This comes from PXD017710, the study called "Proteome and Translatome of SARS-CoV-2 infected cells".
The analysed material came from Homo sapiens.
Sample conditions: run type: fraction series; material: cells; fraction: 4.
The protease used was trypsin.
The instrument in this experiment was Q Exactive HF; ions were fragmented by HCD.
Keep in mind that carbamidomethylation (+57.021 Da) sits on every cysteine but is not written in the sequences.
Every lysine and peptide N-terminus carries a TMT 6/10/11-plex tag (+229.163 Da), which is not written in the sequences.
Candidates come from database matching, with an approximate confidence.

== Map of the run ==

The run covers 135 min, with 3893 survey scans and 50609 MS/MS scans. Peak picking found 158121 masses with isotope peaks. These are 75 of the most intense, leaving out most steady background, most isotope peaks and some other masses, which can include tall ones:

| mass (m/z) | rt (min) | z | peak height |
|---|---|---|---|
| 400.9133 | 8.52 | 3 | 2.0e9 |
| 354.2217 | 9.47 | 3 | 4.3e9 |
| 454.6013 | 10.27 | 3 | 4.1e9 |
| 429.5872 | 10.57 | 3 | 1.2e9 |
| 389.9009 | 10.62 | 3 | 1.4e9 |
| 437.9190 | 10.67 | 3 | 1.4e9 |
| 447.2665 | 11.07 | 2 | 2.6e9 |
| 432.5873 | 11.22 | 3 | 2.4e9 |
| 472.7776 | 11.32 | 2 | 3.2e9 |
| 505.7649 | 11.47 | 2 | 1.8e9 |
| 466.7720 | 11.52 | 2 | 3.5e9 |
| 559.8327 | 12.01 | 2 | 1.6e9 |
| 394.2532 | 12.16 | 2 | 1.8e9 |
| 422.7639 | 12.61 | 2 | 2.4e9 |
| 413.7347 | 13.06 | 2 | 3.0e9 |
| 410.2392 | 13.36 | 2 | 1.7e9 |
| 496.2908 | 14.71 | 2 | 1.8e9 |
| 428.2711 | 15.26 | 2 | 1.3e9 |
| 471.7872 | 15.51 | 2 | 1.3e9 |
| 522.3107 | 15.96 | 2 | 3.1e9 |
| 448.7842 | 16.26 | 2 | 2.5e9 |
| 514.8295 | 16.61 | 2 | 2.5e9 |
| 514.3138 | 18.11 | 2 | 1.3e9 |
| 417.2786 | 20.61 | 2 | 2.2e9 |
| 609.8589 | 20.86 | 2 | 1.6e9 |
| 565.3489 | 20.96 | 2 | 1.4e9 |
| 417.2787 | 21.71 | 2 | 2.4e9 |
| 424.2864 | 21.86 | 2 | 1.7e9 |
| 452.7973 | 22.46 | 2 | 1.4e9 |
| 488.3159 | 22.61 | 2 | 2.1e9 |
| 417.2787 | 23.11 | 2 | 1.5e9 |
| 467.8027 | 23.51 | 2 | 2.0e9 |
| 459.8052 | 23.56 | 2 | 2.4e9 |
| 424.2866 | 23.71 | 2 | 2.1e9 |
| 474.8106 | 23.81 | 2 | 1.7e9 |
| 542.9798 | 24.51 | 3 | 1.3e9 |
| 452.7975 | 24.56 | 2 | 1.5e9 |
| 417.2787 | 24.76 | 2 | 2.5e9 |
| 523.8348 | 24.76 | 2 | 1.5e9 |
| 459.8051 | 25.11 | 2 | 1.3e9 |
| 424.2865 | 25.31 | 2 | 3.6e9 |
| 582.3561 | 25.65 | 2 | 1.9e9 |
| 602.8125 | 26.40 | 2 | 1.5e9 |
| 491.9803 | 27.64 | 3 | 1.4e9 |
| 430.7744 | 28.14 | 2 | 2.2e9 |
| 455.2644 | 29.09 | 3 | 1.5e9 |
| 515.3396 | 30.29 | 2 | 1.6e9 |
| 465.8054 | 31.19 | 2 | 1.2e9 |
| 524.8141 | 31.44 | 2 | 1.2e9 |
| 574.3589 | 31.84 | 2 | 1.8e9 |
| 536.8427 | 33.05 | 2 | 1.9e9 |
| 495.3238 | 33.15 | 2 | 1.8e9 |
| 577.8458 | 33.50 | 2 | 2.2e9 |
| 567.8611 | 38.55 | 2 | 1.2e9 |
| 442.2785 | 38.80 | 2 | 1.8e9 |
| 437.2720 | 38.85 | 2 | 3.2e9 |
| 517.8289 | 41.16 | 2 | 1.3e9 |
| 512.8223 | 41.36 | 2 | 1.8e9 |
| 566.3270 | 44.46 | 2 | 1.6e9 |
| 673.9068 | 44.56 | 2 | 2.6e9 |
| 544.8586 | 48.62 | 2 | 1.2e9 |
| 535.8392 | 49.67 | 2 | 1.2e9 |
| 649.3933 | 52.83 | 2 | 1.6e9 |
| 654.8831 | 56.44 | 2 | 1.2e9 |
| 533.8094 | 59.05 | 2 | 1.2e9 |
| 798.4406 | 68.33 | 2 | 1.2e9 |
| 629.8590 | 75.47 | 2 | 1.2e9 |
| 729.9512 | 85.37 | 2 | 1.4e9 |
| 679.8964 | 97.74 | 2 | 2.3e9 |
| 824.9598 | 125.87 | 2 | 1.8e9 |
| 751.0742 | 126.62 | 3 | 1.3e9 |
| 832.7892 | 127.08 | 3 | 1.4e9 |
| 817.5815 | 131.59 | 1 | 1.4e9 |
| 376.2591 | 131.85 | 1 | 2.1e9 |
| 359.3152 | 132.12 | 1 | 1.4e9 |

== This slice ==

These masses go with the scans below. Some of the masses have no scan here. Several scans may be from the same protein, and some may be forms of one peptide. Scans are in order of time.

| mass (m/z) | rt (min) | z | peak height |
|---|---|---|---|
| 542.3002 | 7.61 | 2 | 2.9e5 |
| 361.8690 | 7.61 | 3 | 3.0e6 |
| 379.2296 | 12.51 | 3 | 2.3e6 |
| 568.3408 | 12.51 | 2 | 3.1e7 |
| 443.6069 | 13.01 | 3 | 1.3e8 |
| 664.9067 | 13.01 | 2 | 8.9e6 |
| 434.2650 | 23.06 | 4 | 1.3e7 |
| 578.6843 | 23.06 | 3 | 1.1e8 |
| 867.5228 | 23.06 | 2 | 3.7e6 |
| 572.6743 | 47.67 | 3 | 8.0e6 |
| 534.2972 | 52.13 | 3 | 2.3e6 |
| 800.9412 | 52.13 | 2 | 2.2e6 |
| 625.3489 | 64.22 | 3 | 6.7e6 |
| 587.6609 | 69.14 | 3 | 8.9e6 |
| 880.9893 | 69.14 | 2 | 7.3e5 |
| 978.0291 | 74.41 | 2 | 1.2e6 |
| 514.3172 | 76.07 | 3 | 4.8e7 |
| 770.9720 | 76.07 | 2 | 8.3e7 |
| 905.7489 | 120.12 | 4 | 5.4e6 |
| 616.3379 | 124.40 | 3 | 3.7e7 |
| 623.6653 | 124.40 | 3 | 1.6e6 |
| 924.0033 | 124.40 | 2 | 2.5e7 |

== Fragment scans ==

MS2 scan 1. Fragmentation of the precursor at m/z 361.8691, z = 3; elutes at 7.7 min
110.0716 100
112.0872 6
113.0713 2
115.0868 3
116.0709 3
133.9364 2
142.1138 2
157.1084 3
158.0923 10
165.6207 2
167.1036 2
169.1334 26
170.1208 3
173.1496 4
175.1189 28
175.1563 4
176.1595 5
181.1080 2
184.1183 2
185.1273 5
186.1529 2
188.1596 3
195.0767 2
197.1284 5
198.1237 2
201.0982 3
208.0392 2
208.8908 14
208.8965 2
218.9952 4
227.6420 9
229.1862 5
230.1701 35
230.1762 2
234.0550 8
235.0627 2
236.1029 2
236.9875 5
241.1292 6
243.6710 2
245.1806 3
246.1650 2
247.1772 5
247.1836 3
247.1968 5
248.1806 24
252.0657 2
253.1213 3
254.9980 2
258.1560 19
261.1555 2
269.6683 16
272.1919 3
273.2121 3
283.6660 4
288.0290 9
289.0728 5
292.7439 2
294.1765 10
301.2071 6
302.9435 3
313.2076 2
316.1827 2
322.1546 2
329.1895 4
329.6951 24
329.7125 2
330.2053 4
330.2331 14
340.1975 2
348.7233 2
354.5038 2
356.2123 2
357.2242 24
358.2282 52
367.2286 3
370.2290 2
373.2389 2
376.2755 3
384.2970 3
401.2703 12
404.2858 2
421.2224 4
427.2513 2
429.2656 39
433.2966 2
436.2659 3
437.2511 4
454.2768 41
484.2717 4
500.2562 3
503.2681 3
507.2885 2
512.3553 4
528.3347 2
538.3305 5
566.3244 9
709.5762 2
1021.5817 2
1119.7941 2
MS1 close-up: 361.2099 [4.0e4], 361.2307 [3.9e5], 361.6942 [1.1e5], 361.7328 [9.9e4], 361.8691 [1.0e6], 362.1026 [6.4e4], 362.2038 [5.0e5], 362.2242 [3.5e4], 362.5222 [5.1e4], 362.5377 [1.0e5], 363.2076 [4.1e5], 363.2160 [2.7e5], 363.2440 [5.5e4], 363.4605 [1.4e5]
First choice: QAHPVM[Oxidation]R, probability 95%
Source protein: RRP12-like protein (RRP12, Q5JTH9)
Matched peaks: {"175.1189": "y1 +R", "322.1546": "y2 +M[Oxidation]", "421.2224": "y3 +V", "358.2282": "b1 +Q", "429.2656": "b2 +A", "566.3244": "b3 +H", "283.6660": "b3(2+)", "157.1084": "y1-H2O", "158.0923": "y1-NH3", "258.1560": "y2-CH4SO", "357.2242": "y3-CH4SO", "454.2768": "y4-CH4SO", "330.2331": "a1", "401.2703": "a2", "538.3305": "a3", "110.0716": "imm H", "112.0872": "imm R-NH3", "230.1701": "whole tag"}

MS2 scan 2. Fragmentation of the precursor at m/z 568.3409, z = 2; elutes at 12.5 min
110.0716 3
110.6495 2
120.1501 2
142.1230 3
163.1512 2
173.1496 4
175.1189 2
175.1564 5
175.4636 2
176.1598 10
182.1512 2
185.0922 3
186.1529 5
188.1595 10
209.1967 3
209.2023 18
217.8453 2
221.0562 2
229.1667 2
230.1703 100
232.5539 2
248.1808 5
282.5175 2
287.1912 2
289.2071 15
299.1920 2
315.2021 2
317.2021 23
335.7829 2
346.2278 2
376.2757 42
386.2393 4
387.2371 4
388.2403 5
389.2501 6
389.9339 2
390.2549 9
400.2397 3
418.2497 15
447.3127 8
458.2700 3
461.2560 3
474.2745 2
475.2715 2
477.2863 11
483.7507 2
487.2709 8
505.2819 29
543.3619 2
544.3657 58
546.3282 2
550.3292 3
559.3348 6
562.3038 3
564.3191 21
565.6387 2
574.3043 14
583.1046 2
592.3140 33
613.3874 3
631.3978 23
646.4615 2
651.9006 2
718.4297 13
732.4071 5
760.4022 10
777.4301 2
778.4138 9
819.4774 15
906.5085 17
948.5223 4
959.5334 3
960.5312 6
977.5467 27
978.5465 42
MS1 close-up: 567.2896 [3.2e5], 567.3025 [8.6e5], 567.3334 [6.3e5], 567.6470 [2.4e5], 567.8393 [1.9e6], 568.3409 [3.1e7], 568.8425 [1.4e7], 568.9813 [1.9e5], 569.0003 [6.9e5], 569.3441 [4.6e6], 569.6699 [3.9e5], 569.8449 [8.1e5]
First choice: STSSPAK, probability 99%
Source protein: RRP12-like protein (RRP12, Q5JTH9) (or a close relative)
Matched peaks: {"376.2757": "y1 +K", "447.3127": "y2 +A", "544.3657": "y3 +P", "631.3978": "y4 +S", "718.4297": "y5 +S", "819.4774": "y6 +T", "317.2021": "b1 +S", "418.2497": "b2 +T", "505.2819": "b3 +S", "592.3140": "b4 +S", "760.4022": "b6 +PA", "613.3874": "y4-H2O", "400.2397": "b2-H2O", "487.2709": "b3-H2O", "574.3043": "b4-H2O", "289.2071": "a1", "390.2549": "a2", "477.2863": "a3", "564.3191": "a4", "732.4071": "a6", "559.3348": "p-H2O(2+)", "185.0922": "internal-SP", "230.1703": "whole tag"}

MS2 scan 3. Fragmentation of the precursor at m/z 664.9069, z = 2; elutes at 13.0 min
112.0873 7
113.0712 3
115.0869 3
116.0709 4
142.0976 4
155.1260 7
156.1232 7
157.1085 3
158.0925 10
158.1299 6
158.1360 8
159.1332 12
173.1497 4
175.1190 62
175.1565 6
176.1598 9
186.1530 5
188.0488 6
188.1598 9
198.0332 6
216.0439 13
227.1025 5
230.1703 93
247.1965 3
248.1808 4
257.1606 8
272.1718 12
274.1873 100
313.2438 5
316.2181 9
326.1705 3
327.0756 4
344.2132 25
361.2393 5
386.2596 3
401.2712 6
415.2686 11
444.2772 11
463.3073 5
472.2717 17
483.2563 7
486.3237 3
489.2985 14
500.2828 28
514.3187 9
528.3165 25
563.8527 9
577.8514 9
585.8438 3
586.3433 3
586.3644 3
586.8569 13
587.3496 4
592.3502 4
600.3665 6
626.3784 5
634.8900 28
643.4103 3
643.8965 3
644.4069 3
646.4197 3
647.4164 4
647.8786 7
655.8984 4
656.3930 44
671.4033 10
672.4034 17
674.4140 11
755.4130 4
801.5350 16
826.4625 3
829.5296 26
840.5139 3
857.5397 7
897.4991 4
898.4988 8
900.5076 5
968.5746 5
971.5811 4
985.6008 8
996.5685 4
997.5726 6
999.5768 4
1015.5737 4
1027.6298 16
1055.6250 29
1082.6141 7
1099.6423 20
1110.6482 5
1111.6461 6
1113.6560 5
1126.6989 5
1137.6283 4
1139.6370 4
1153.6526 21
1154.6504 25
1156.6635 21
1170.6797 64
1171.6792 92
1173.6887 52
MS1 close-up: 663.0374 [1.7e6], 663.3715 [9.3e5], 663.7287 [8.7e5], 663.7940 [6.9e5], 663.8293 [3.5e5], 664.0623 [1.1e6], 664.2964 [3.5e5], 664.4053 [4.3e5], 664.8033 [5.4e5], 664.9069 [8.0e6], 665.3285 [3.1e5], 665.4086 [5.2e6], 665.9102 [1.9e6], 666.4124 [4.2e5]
First choice: NQKPEVR, probability 95%
Source protein: Large ribosomal subunit protein eL24 (RPL24, P83731)
Matched peaks: {"175.1190": "y1 +R", "274.1873": "y2 +V", "500.2828": "y4 +PE", "857.5397": "y5 +K", "985.6008": "y6 +Q", "344.2132": "b1 +N", "472.2717": "b2 +Q", "829.5296": "b3 +K", "1055.6250": "b5 +PE", "528.3165": "b5(2+)", "577.8514": "b6(2+) +V", "157.1085": "y1-H2O", "158.0925": "y1-NH3", "257.1606": "y2-NH3", "483.2563": "y4-NH3", "840.5139": "y5-NH3", "968.5746": "y6-NH3", "316.2181": "a1", "444.2772": "a2", "801.5350": "a3", "1027.6298": "a5", "655.8984": "p-H2O(2+)", "656.3930": "p-NH3(2+)", "326.1705": "internal-PEV", "112.0873": "imm R-NH3", "230.1703": "whole tag"}

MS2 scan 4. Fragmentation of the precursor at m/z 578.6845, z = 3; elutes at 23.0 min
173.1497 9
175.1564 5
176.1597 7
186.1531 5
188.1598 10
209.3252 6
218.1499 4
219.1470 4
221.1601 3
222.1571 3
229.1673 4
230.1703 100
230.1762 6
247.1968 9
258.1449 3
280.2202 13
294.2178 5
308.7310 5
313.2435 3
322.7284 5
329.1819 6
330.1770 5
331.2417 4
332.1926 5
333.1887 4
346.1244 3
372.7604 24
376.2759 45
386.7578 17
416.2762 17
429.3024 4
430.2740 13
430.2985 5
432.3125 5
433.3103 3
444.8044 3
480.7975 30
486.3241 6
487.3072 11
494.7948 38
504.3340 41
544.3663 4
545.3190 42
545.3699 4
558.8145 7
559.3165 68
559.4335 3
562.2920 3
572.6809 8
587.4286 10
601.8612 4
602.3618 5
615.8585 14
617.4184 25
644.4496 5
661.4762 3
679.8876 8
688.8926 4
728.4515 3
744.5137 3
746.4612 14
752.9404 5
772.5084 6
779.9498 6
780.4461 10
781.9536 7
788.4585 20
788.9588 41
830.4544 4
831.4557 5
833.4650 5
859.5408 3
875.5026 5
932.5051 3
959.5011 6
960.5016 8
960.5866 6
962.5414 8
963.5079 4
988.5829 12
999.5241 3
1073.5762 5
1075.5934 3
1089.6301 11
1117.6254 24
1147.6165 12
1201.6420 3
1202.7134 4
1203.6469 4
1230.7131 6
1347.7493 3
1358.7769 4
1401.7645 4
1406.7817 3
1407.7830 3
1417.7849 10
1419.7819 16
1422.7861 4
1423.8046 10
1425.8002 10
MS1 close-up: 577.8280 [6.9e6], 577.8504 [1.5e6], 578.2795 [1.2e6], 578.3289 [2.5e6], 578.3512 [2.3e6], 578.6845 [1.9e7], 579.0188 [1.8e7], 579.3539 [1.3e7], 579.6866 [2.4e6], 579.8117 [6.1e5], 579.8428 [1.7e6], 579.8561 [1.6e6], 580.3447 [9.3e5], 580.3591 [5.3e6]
First choice: KGQSEEIQK, probability 99%
Source protein: Large ribosomal subunit protein eL24 (RPL24, P83731)
Matched peaks: {"376.2759": "y1 +K", "504.3340": "y2 +Q", "617.4184": "y3 +I", "746.4612": "y4 +E", "875.5026": "y5 +E", "962.5414": "y6 +S", "1147.6165": "y8 +GQ", "587.4286": "b1 +K", "294.2178": "b1(2+)", "644.4496": "b2 +G", "322.7284": "b2(2+)", "772.5084": "b3 +Q", "386.7578": "b3(2+)", "859.5408": "b4 +S", "430.2740": "b4(2+)", "988.5829": "b5 +E", "494.7948": "b5(2+)", "1117.6254": "b6 +E", "559.3165": "b6(2+)", "1230.7131": "b7 +I", "615.8585": "b7(2+)", "1358.7769": "b8 +Q", "679.8876": "b8(2+)", "486.3241": "y2-H2O", "487.3072": "y2-NH3", "728.4515": "y4-H2O", "1073.5762": "y7-NH3", "559.4335": "a1", "744.5137": "a3", "960.5866": "a5", "1089.6301": "a6", "1202.7134": "a7", "572.6809": "p-H2O(3+)", "346.1244": "internal-SEE", "230.1703": "whole tag"}

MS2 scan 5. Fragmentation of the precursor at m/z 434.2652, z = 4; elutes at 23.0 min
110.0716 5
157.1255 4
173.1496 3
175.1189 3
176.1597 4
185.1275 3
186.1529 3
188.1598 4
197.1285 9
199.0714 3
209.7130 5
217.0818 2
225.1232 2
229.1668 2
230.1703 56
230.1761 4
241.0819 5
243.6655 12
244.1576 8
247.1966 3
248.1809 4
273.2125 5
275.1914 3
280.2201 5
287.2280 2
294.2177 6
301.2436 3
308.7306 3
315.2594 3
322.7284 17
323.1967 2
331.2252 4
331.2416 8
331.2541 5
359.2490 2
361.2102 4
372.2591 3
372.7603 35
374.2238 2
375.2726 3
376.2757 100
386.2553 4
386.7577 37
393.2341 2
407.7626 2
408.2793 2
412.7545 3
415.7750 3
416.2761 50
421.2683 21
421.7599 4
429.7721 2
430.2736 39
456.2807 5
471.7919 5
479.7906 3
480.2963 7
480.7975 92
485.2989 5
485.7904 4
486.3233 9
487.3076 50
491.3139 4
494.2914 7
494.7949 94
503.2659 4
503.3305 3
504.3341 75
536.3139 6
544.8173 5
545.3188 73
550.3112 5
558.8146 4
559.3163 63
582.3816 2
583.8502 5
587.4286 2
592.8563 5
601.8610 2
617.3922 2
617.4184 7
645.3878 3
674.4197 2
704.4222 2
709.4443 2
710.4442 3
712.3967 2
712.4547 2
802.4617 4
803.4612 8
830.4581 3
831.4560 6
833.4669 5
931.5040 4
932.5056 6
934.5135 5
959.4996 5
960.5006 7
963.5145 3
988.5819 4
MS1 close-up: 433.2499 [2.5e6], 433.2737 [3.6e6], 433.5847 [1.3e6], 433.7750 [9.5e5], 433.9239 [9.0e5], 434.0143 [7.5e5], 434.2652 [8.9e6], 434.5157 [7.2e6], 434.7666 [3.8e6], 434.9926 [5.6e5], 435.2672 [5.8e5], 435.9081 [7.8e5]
Same neutral mass as scan 4, at another charge and at about the same time. The peaks in common include that scan's b3(2+), b4(2+), b5, b5(2+), b6(2+), y1, y2 and y3.
First choice: KGQSEEIQK, probability 99%
Source protein: Large ribosomal subunit protein eL24 (RPL24, P83731)
Matched peaks: {"376.2757": "y1 +K", "504.3341": "y2 +Q", "617.4184": "y3 +I", "587.4286": "b1 +K", "294.2177": "b1(2+)", "322.7284": "b2(2+) +G", "386.7577": "b3(2+) +Q", "430.2736": "b4(2+) +S", "988.5819": "b5 +E", "494.7949": "b5(2+)", "559.3163": "b6(2+) +E", "359.2490": "y1-NH3", "486.3233": "y2-H2O", "487.3076": "y2-NH3", "244.1576": "y2-NH3(2+)", "421.2683": "b4-H2O(2+)", "421.7599": "b4-NH3(2+)", "485.7904": "b5-H2O(2+)", "550.3112": "b6-H2O(2+)", "199.0714": "internal-SE-H2O", "217.0818": "internal-SE", "230.1703": "whole tag"}

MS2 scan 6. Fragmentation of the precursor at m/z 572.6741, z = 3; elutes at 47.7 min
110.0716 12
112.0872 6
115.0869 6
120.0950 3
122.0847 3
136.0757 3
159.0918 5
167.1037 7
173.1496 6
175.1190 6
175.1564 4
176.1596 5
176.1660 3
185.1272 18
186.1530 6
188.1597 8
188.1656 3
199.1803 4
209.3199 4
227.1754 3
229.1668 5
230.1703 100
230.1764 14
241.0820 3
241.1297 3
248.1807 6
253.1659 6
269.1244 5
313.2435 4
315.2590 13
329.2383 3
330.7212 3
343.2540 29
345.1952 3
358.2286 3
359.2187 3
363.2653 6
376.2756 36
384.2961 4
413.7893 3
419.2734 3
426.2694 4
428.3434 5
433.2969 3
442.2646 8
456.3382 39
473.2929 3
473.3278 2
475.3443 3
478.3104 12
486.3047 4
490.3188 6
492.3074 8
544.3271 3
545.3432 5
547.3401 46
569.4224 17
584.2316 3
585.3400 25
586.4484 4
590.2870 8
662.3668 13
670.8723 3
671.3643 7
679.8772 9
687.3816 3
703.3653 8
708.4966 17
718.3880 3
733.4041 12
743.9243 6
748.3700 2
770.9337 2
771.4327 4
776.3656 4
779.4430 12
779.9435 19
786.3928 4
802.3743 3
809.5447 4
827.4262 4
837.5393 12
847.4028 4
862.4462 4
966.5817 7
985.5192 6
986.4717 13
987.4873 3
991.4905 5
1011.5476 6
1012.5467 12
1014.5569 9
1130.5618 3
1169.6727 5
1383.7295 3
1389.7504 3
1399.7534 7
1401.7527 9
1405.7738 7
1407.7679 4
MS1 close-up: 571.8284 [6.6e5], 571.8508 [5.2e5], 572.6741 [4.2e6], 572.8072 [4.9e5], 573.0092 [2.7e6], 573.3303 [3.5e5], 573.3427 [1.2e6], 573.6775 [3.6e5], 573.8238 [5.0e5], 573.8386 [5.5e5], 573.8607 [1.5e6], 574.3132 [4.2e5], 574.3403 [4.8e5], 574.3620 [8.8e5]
First choice: LIIREEADGNK, probability 99%
Source protein: RRP12-like protein (RRP12, Q5JTH9)
Matched peaks: {"376.2756": "y1 +K", "490.3188": "y2 +N", "547.3401": "y3 +G", "662.3668": "y4 +D", "733.4041": "y5 +A", "862.4462": "y6 +E", "991.4905": "y7 +E", "687.3816": "y10(2+) +IIR", "343.2540": "b1 +L", "456.3382": "b2 +I", "569.4224": "b3 +I", "363.2653": "b4(2+) +R", "492.3074": "b6(2+) +EE", "1169.6727": "b8 +AD", "585.3400": "b8(2+)", "670.8723": "b10(2+) +GN", "473.2929": "y2-NH3", "1130.5618": "y8-NH3", "708.4966": "b4-NH3", "837.5393": "b5-NH3", "419.2734": "b5-NH3(2+)", "966.5817": "b6-NH3", "315.2590": "a1", "428.3434": "a2", "112.0872": "imm R-NH3", "230.1703": "whole tag"}

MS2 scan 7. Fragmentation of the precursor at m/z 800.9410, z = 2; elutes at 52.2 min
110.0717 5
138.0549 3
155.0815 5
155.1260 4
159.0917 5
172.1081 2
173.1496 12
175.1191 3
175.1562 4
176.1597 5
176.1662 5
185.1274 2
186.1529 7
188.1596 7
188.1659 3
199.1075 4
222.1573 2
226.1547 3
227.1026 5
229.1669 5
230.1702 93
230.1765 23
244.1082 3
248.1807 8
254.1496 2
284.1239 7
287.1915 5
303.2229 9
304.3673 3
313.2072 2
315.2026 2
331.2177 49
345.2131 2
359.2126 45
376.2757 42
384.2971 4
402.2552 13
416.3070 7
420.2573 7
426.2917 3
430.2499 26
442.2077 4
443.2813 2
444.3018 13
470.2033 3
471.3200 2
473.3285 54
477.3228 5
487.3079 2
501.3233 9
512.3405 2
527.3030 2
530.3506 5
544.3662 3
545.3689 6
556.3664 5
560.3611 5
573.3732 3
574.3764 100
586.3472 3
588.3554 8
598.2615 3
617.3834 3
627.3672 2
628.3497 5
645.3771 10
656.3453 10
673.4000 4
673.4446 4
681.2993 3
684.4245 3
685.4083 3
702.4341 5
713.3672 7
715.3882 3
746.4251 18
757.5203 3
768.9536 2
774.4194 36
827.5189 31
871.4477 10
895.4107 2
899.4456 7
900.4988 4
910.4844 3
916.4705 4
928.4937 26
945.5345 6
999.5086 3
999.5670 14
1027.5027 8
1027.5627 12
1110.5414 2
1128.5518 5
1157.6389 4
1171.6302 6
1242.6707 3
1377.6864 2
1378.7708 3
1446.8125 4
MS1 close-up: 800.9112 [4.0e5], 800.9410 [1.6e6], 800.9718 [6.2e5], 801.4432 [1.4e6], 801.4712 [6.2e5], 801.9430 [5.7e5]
First choice: EAPEGWQTPK, probability 99%
Source protein: Small ribosomal subunit protein mS38 (AURKAIP1, Q9NWT8)
Matched peaks: {"376.2757": "y1 +K", "473.3285": "y2 +P", "574.3764": "y3 +T", "702.4341": "y4 +Q", "945.5345": "y6 +GW", "1171.6302": "y8 +PE", "1242.6707": "y9 +A", "359.2126": "b1 +E", "430.2499": "b2 +A", "527.3030": "b3 +P", "656.3453": "b4 +E", "713.3672": "b5 +G", "899.4456": "b6 +W", "1027.5027": "b7 +Q", "1128.5518": "b8 +T", "556.3664": "y3-H2O", "684.4245": "y4-H2O", "685.4083": "y4-NH3", "1110.5414": "b8-H2O", "331.2177": "a1", "402.2552": "a2", "628.3497": "a4", "871.4477": "a6", "999.5086": "a7", "199.1075": "internal-TP", "227.1026": "internal-PE", "244.1082": "internal-GW", "284.1239": "internal-PEG", "470.2033": "internal-PEGW", "598.2615": "internal-PEGWQ", "159.0917": "imm W", "230.1702": "whole tag"}
Probable co-eluting peptide: TIGSGEPGVPTK/2 at m/z 800.97, with b2 444.3018, y2 477.3228, b3 501.3233, b4 588.3554, b5 645.3771, y4 673.4446, b6 774.4194, y6 827.5189, b8 928.4937, b9 1027.5627, y10 1157.6389

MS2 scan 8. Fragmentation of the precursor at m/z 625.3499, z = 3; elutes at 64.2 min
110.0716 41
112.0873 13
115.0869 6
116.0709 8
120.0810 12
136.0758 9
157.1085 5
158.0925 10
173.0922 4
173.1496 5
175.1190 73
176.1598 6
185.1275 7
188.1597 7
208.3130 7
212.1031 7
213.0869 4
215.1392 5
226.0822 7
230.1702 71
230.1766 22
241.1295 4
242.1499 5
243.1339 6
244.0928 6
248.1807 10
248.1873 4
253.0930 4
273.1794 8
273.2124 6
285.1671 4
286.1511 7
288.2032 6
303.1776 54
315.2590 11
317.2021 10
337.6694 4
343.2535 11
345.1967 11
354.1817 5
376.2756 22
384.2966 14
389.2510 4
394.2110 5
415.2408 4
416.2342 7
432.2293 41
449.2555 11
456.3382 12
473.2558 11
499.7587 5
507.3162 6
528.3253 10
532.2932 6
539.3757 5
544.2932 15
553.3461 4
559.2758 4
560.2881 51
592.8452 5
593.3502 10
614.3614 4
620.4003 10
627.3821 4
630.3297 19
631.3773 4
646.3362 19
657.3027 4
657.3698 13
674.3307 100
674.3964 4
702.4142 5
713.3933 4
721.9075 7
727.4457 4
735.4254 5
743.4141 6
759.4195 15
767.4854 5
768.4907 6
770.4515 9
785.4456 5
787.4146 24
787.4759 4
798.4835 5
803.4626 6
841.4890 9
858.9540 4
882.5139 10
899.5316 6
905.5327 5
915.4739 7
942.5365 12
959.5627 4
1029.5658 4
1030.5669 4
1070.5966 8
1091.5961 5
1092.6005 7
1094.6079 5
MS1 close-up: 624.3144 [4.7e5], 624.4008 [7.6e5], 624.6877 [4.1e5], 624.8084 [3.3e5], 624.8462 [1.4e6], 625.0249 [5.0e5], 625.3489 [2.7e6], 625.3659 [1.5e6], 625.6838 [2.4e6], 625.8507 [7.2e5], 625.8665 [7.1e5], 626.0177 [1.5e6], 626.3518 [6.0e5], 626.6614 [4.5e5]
First choice: SDQNLQTALELTRR, probability 99%
Source protein: Importin-7 (IPO7, O95373)
Matched peaks: {"175.1190": "y1 +R", "273.1794": "y4(2+) +LTR", "674.3964": "y5 +E", "787.4759": "y6 +L", "959.5627": "y8 +TA", "721.9075": "y12(2+)", "317.2021": "b1 +S", "432.2293": "b2 +D", "560.2881": "b3 +Q", "674.3307": "b4 +N", "787.4146": "b5 +L", "915.4739": "b6 +Q", "157.1085": "y1-H2O", "158.0925": "y1-NH3", "415.2408": "y3-NH3", "528.3253": "y4-NH3", "657.3698": "y5-NH3", "770.4515": "y6-NH3", "841.4890": "y7-NH3", "942.5365": "y8-NH3", "1070.5966": "y9-NH3", "713.3933": "y12-NH3(2+)", "657.3027": "b4-NH3", "532.2932": "a3", "646.3362": "a4", "759.4195": "a5", "112.0873": "imm R-NH3", "230.1702": "whole tag"}

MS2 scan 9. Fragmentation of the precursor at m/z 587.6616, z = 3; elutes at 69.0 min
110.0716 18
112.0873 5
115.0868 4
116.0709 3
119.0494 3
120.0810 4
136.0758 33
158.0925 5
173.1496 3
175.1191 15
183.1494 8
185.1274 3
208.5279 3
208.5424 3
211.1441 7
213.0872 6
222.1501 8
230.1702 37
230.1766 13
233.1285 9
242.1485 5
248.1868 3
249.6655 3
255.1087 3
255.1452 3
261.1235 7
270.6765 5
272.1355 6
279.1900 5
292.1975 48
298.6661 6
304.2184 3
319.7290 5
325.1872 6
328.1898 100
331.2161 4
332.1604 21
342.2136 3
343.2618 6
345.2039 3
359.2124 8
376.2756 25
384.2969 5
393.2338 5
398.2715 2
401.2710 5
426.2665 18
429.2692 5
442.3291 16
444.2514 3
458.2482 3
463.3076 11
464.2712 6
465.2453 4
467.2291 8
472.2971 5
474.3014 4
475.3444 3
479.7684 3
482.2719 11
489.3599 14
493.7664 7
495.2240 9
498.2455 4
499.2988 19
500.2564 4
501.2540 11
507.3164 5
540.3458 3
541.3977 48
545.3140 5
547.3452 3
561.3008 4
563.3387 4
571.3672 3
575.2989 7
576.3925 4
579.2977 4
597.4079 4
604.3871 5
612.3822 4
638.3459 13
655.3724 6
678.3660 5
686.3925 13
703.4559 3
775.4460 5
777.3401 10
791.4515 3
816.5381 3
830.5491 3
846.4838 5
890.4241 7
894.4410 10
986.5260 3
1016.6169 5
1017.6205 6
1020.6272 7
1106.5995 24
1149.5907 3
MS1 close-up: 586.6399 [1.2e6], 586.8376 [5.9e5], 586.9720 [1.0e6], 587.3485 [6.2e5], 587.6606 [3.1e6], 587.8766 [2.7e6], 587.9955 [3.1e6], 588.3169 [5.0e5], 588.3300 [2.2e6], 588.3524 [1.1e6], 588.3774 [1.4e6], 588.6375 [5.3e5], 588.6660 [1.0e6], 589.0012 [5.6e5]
First choice: GRPDPYAYIPLNR, probability 99%
Source protein: RRP12-like protein (RRP12, Q5JTH9)
Matched peaks: {"175.1191": "y1 +R", "499.2988": "y4 +PLN", "612.3822": "y5 +I", "775.4460": "y6 +Y", "846.4838": "y7 +A", "1106.5995": "y9 +PY", "222.1501": "b2(2+) +GR", "540.3458": "b3 +P", "270.6765": "b3(2+)", "655.3724": "b4 +D", "328.1898": "b4(2+)", "458.2482": "b6(2+) +PY", "986.5260": "b7 +A", "493.7664": "b7(2+)", "1149.5907": "b8 +Y", "575.2989": "b8(2+)", "158.0925": "y1-NH3", "272.1355": "y2-NH3", "482.2719": "y4-NH3", "426.2665": "b2-NH3", "638.3459": "b4-NH3", "325.1872": "internal-PLN", "332.1604": "internal-PYA", "495.2240": "internal-PYAY", "112.0873": "imm R-NH3", "136.0758": "imm Y", "230.1702": "whole tag"}
Probable co-eluting peptide: YADVIIPR/2 at m/z 588.35, with b2 464.2712, b3 579.2977, y5 597.4079, b4 678.3660, b5 791.4515

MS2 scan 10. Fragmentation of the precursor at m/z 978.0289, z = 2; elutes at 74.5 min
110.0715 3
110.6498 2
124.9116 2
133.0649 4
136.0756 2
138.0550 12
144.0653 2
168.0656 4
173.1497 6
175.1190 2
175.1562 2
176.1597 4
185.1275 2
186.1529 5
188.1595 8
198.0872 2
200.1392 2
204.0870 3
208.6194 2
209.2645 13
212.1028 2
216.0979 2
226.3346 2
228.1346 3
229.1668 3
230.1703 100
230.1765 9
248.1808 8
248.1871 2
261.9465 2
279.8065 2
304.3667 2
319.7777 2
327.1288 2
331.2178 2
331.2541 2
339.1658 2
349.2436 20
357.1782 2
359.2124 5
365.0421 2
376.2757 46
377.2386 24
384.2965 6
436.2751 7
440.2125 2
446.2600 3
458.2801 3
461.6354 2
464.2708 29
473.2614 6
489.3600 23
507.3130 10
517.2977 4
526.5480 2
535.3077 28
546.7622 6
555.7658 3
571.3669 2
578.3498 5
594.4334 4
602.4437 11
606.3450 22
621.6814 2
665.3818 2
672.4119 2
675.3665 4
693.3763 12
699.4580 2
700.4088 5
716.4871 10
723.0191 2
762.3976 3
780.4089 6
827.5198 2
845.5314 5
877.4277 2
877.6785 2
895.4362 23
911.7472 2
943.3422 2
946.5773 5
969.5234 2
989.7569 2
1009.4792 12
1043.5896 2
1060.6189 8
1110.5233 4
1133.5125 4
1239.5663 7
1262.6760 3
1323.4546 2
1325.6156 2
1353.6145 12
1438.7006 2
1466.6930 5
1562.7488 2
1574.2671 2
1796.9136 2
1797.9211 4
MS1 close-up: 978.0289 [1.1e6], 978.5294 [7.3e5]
First choice: FSAASSDNTENLIK, probability 99%
Source protein: Phosphatidylinositol 3-kinase regulatory subunit alpha (PIK3R1, P27986)
Matched peaks: {"376.2757": "y1 +K", "489.3600": "y2 +I", "602.4437": "y3 +L", "716.4871": "y4 +N", "845.5314": "y5 +E", "946.5773": "y6 +T", "1060.6189": "y7 +N", "1262.6760": "y9 +SD", "377.2386": "b1 +F", "464.2708": "b2 +S", "535.3077": "b3 +A", "606.3450": "b4 +A", "693.3763": "b5 +S", "780.4089": "b6 +S", "895.4362": "b7 +D", "1009.4792": "b8 +N", "1110.5233": "b9 +T", "1239.5663": "b10 +E", "1353.6145": "b11 +N", "1466.6930": "b12 +L", "699.4580": "y4-NH3", "827.5198": "y5-H2O", "1043.5896": "y7-NH3", "446.2600": "b2-H2O", "517.2977": "b3-H2O", "762.3976": "b6-H2O", "877.4277": "b7-H2O", "1562.7488": "b13-NH3", "349.2436": "a1", "436.2751": "a2", "507.3130": "a3", "578.3498": "a4", "665.3818": "a5", "1325.6156": "a11", "1438.7006": "a12", "969.5234": "p-NH3(2+)", "198.0872": "internal-NT-H2O", "200.1392": "internal-NL-CO", "216.0979": "internal-NT", "228.1346": "internal-NL", "339.1658": "internal-ENL-H2O", "357.1782": "internal-ENL", "230.1703": "whole tag"}

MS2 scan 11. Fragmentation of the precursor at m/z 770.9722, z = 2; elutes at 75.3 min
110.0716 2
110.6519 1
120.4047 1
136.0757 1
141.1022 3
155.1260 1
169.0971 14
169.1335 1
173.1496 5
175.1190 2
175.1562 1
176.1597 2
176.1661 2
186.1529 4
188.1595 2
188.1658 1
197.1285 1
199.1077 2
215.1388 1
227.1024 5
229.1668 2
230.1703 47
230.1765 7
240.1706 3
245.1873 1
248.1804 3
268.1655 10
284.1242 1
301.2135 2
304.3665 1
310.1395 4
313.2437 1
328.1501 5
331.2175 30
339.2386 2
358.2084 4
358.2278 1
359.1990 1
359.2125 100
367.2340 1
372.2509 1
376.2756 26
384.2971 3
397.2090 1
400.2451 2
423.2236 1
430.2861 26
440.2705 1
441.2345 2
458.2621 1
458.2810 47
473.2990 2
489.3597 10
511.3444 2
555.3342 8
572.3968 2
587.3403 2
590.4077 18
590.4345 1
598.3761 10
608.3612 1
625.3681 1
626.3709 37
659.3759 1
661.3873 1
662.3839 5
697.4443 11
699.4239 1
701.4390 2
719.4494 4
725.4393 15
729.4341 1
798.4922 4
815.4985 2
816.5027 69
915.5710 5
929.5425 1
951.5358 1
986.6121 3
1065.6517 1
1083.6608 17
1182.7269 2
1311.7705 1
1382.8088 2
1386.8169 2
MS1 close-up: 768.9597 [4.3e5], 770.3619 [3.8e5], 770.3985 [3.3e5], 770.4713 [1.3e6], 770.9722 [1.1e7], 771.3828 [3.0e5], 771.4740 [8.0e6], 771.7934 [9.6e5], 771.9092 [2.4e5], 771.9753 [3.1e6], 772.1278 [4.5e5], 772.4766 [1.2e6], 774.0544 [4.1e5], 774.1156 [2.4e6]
First choice: EVPAVPETLK, probability 99%
Source protein: Large ribosomal subunit protein uL30 (RPL7, P18124)
Matched peaks: {"376.2756": "y1 +K", "489.3597": "y2 +L", "590.4077": "y3 +T", "719.4494": "y4 +E", "816.5027": "y5 +P", "915.5710": "y6 +V", "986.6121": "y7 +A", "1083.6608": "y8 +P", "1182.7269": "y9 +V", "359.2125": "b1 +E", "458.2810": "b2 +V", "555.3342": "b3 +P", "626.3709": "b4 +A", "725.4393": "b5 +V", "951.5358": "b7 +PE", "572.3968": "y3-H2O", "701.4390": "y4-H2O", "798.4922": "y5-H2O", "400.2451": "y5-NH3(2+)", "1065.6517": "y8-H2O", "440.2705": "b2-H2O", "608.3612": "b4-H2O", "331.2175": "a1", "430.2861": "a2", "598.3761": "a4", "697.4443": "a5", "141.1022": "internal-PA-CO", "169.0971": "internal-PA", "169.1335": "internal-VP-CO", "197.1285": "internal-VP", "199.1077": "internal-PE-CO", "215.1388": "internal-TL", "227.1024": "internal-PE", "268.1655": "internal-VPA", "310.1395": "internal-PET-H2O", "328.1501": "internal-PET", "367.2340": "internal-VPAV", "397.2090": "internal-AVPE", "441.2345": "internal-PETL", "230.1703": "whole tag"}

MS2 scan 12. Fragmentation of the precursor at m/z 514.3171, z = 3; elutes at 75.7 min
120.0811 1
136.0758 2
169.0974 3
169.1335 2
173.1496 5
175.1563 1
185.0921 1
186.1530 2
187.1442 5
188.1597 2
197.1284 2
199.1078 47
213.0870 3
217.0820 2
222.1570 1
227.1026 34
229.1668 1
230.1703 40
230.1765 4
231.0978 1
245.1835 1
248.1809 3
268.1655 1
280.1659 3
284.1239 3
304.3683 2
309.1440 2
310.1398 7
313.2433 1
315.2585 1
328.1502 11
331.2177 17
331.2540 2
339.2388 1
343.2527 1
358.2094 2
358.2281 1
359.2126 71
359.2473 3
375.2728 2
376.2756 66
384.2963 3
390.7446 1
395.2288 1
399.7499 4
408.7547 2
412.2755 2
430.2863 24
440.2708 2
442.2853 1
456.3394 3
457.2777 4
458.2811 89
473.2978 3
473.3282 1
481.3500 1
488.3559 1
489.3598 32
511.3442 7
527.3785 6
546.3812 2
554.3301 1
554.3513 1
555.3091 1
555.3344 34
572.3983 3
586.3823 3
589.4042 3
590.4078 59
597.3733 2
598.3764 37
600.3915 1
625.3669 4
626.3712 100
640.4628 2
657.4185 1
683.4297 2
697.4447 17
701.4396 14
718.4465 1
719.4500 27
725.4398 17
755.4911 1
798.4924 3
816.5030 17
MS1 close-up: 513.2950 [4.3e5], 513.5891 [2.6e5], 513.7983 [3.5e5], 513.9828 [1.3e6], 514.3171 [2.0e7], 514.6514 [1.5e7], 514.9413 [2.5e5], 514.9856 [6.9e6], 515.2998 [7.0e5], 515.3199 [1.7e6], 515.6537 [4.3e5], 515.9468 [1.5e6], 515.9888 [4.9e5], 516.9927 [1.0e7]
The same neutral mass as scan 11, in a different charge state and at about the same time. Recurring here: scan 11's b3, b4, b5, y1, y2, y3, y4 and y5.
First choice: EVPAVPETLK, probability 99%
Source protein: Large ribosomal subunit protein uL30 (RPL7, P18124)
Matched peaks: {"376.2756": "y1 +K", "489.3598": "y2 +L", "245.1835": "y2(2+)", "590.4078": "y3 +T", "719.4500": "y4 +E", "816.5030": "y5 +P", "408.7547": "y5(2+)", "359.2126": "b1 +E", "458.2811": "b2 +V", "555.3344": "b3 +P", "626.3712": "b4 +A", "725.4398": "b5 +V", "359.2473": "y1-NH3", "572.3983": "y3-H2O", "701.4396": "y4-H2O", "798.4924": "y5-H2O", "399.7499": "y5-H2O(2+)", "440.2708": "b2-H2O", "331.2177": "a1", "430.2863": "a2", "598.3764": "a4", "697.4447": "a5", "169.0974": "internal-PA", "169.1335": "internal-VP-CO", "197.1284": "internal-VP", "199.1078": "internal-PE-CO", "213.0870": "internal-ET-H2O", "227.1026": "internal-PE", "231.0978": "internal-ET", "268.1655": "internal-VPA", "310.1398": "internal-PET-H2O", "328.1502": "internal-PET", "230.1703": "whole tag"}

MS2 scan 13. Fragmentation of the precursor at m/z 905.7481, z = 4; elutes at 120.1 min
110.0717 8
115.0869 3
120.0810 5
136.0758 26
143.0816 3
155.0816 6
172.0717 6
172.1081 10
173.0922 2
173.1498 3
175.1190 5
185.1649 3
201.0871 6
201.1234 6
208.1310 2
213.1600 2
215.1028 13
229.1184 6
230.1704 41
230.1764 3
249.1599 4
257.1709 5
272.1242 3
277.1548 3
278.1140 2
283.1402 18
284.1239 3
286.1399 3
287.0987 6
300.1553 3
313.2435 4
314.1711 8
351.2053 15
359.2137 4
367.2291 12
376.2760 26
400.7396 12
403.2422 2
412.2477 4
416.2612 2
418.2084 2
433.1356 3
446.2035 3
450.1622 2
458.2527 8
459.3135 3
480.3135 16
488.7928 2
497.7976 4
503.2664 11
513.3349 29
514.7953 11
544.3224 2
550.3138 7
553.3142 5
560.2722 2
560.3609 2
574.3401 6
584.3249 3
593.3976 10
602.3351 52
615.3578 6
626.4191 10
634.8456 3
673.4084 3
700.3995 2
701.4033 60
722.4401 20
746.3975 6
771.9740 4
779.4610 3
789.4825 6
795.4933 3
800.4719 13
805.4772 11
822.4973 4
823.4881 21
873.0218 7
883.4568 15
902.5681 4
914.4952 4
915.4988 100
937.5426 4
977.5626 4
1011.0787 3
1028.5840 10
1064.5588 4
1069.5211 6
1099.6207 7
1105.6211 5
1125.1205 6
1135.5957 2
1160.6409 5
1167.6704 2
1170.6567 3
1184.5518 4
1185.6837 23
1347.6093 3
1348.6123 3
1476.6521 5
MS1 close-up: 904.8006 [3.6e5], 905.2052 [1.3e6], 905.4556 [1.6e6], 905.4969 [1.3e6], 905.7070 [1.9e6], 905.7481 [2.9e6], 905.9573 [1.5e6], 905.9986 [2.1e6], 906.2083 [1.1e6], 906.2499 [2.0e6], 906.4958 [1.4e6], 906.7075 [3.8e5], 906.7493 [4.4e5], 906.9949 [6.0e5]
First choice: EGSVVVDLAAEAGGNFETTKPGELYIHK at M+1, probability 99%
Source protein: NAD(P) transhydrogenase, mitochondrial (NNT, Q13423)
Matched peaks: {"376.2760": "y1 +K", "513.3349": "y2 +H", "257.1709": "y2(2+)", "626.4191": "y3 +I", "789.4825": "y4 +Y", "902.5681": "y5 +L", "1185.6837": "y8 +PGE", "771.9740": "y9(2+) +K", "822.4973": "y10(2+) +T", "873.0218": "y11(2+) +T", "937.5426": "y12(2+) +E", "1011.0787": "y13(2+) +F", "1125.1205": "y16(2+) +GGN", "1160.6409": "y17(2+) +A", "359.2137": "b1 +E", "503.2664": "b3 +GS", "602.3351": "b4 +V", "701.4033": "b5 +V", "800.4719": "b6 +V", "915.4988": "b7 +D", "1028.5840": "b8 +L", "1099.6207": "b9 +A", "1170.6567": "b10 +A", "1167.6704": "y8-H2O", "584.3249": "b4-H2O", "574.3401": "a4", "673.4084": "a5", "115.0869": "internal-AA-CO", "143.0816": "internal-AA", "155.0816": "internal-PG", "172.0717": "internal-GN", "173.0922": "internal-AE-CO", "201.0871": "internal-AE", "201.1234": "internal-DL-CO", "215.1028": "internal-VD", "229.1184": "internal-DL", "249.1599": "internal-LY-CO", "272.1242": "internal-AAE", "277.1548": "internal-LY", "284.1239": "internal-PGE", "300.1553": "internal-DLA", "314.1711": "internal-VVD", "459.3135": "internal-TK", "560.2722": "internal-PGELY", "560.3609": "internal-TTK", "110.0717": "imm H", "120.0810": "imm F", "136.0758": "imm Y", "230.1704": "whole tag"}

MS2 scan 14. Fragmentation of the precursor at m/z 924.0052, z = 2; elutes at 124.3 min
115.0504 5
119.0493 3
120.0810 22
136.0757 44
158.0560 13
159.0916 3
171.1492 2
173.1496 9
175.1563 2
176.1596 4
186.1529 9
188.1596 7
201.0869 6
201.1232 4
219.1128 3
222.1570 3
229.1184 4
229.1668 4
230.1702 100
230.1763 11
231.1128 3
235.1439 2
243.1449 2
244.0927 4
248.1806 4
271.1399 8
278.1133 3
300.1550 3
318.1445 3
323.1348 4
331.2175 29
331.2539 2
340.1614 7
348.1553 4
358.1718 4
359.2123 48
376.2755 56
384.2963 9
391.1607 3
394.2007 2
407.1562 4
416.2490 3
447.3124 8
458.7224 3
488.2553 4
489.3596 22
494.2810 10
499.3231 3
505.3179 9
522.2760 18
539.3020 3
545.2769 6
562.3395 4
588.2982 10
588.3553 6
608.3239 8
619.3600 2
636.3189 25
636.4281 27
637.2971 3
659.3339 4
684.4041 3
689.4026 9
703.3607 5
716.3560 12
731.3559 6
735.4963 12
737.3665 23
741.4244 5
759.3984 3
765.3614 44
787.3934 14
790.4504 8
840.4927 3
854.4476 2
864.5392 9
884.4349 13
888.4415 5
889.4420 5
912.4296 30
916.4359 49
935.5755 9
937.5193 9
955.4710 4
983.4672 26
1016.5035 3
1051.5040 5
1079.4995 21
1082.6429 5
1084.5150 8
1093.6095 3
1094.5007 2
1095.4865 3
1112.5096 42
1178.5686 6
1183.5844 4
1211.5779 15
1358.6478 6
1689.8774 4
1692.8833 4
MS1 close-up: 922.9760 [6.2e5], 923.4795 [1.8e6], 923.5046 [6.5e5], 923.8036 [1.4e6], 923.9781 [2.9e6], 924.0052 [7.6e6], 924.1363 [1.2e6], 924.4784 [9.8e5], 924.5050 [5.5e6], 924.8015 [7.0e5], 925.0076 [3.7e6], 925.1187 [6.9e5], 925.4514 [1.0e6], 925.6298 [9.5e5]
First choice: EYNEFAEVFLK, probability 99%
Source protein: Importin-7 (IPO7, O95373)
Matched peaks: {"376.2755": "y1 +K", "489.3596": "y2 +L", "636.4281": "y3 +F", "735.4963": "y4 +V", "864.5392": "y5 +E", "935.5755": "y6 +A", "1082.6429": "y7 +F", "359.2123": "b1 +E", "522.2760": "b2 +Y", "636.3189": "b3 +N", "765.3614": "b4 +E", "912.4296": "b5 +F", "983.4672": "b6 +A", "1112.5096": "b7 +E", "1211.5779": "b8 +V", "1358.6478": "b9 +F", "1094.5007": "b7-H2O", "1095.4865": "b7-NH3", "331.2175": "a1", "494.2810": "a2", "608.3239": "a3", "737.3665": "a4", "884.4349": "a5", "955.4710": "a6", "1084.5150": "a7", "1183.5844": "a8", "201.0869": "internal-AE", "201.1232": "internal-EV-CO", "219.1128": "internal-FA", "229.1184": "internal-EV", "244.0927": "internal-NE", "278.1133": "internal-YN", "300.1550": "internal-AEV", "348.1553": "internal-EFA", "391.1607": "internal-NEF", "407.1562": "internal-YNE", "120.0810": "imm F", "136.0757": "imm Y", "230.1702": "whole tag"}

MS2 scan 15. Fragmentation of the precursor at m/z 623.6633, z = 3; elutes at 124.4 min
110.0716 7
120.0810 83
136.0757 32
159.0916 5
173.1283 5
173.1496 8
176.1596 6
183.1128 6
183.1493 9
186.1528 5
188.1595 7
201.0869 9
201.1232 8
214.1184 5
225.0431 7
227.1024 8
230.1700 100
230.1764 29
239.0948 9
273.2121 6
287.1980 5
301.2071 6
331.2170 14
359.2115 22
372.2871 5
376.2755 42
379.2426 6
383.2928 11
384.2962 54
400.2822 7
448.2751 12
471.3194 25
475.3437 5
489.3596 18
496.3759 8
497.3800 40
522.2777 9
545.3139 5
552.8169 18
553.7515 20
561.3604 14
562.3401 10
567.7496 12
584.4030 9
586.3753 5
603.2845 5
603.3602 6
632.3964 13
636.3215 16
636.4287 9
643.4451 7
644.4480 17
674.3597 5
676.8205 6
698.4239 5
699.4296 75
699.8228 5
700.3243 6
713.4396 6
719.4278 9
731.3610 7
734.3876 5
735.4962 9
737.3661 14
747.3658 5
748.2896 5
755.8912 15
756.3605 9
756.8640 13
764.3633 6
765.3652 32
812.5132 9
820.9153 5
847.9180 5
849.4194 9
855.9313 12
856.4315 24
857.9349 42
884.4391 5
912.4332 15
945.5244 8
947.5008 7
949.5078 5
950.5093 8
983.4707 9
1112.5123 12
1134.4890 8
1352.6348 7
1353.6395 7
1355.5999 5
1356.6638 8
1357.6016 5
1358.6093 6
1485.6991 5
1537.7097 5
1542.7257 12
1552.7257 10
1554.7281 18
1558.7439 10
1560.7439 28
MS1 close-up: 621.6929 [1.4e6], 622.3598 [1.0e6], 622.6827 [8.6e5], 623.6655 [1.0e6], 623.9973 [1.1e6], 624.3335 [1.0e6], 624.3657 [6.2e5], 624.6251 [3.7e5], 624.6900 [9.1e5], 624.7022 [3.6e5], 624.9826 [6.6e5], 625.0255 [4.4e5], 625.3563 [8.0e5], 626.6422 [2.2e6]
Against scan 14, this peptide measures about 21.97 Da heavier. Recurring here: that scan's b3, b4, b5, b6, y1, y2, y3 and y4. Shifted by that mass: scan 14's b7 to 1134.4890.
First choice: EYNEFAEVFLK with a sodium ion in place of a proton (+21.982 Da) (unlocalised), probability 90%
Source protein: Importin-7 (IPO7, O95373)
Matched peaks: {"376.2755": "y1 +K", "489.3596": "y2 +L", "636.4287": "y3 +F", "735.4962": "y4 +V", "552.8169": "y7(2+) +FAE[Cation:Na]", "674.3597": "y9(2+) +NE", "755.8912": "y10(2+) +Y", "359.2115": "b1 +E", "522.2777": "b2 +Y", "636.3215": "b3 +N", "765.3652": "b4 +E", "912.4332": "b5 +F", "983.4707": "b6 +A", "1134.4890": "b7 +E[Cation:Na]", "331.2170": "a1", "737.3661": "a4", "884.4391": "a5", "120.0810": "imm F", "136.0757": "imm Y", "230.1700": "whole tag"}

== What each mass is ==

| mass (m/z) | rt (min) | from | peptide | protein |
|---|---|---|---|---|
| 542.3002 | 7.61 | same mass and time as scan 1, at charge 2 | QAHPVM[Oxidation]R | RRP12 |
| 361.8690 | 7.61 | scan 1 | QAHPVM[Oxidation]R | RRP12 |
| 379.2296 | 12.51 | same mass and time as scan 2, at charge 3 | STSSPAK | RRP12 (or a close relative) |
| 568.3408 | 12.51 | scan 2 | STSSPAK | RRP12 (or a close relative) |
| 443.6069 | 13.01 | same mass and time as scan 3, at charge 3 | NQKPEVR | RPL24 |
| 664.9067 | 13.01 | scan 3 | NQKPEVR | RPL24 |
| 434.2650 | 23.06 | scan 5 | KGQSEEIQK | RPL24 |
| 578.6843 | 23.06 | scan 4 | KGQSEEIQK | RPL24 |
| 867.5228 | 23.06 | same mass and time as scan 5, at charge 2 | KGQSEEIQK | RPL24 |
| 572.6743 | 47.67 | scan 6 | LIIREEADGNK | RRP12 |
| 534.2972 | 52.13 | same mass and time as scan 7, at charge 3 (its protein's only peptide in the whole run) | EAPEGWQTPK | AURKAIP1 (rests on one peptide) |
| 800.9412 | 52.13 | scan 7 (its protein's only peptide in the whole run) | EAPEGWQTPK | AURKAIP1 (rests on one peptide) |
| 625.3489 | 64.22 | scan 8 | SDQNLQTALELTRR | IPO7 |
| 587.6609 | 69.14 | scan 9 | GRPDPYAYIPLNR | RRP12 |
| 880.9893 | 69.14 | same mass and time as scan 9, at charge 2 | GRPDPYAYIPLNR | RRP12 |
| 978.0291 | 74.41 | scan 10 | FSAASSDNTENLIK | PIK3R1 |
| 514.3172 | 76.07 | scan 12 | EVPAVPETLK | RPL7 |
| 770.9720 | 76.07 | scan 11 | EVPAVPETLK | RPL7 |
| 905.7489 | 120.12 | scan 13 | EGSVVVDLAAEAGGNFETTKPGELYIHK at M+1 | NNT |
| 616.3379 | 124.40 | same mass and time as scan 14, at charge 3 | EYNEFAEVFLK | IPO7 |
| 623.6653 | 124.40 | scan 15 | EYNEFAEVFLK plus a sodium ion in place of a proton (+21.982 Da), site not determined | IPO7 |
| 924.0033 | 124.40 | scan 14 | EYNEFAEVFLK | IPO7 |

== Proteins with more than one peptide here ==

- Scans 1, 2, 6 and 9: 4 peptides of RRP12-like protein (RRP12, Q5JTH9). These scans cover residues 504-510, 827-833, 1154-1164 and 1246-1258 of its 1297 residues. 1 of the peptides could also come from a close relative.
- Scans 3, 4 and 5: 2 peptides of Large ribosomal subunit protein eL24 (RPL24, P83731). These scans cover residues 61-69 and 95-101 of its 157 residues.
- Scans 8, 14 and 15: 2 peptides of Importin-7 (IPO7, O95373). These scans cover residues 284-294 and 490-503 of its 1038 residues.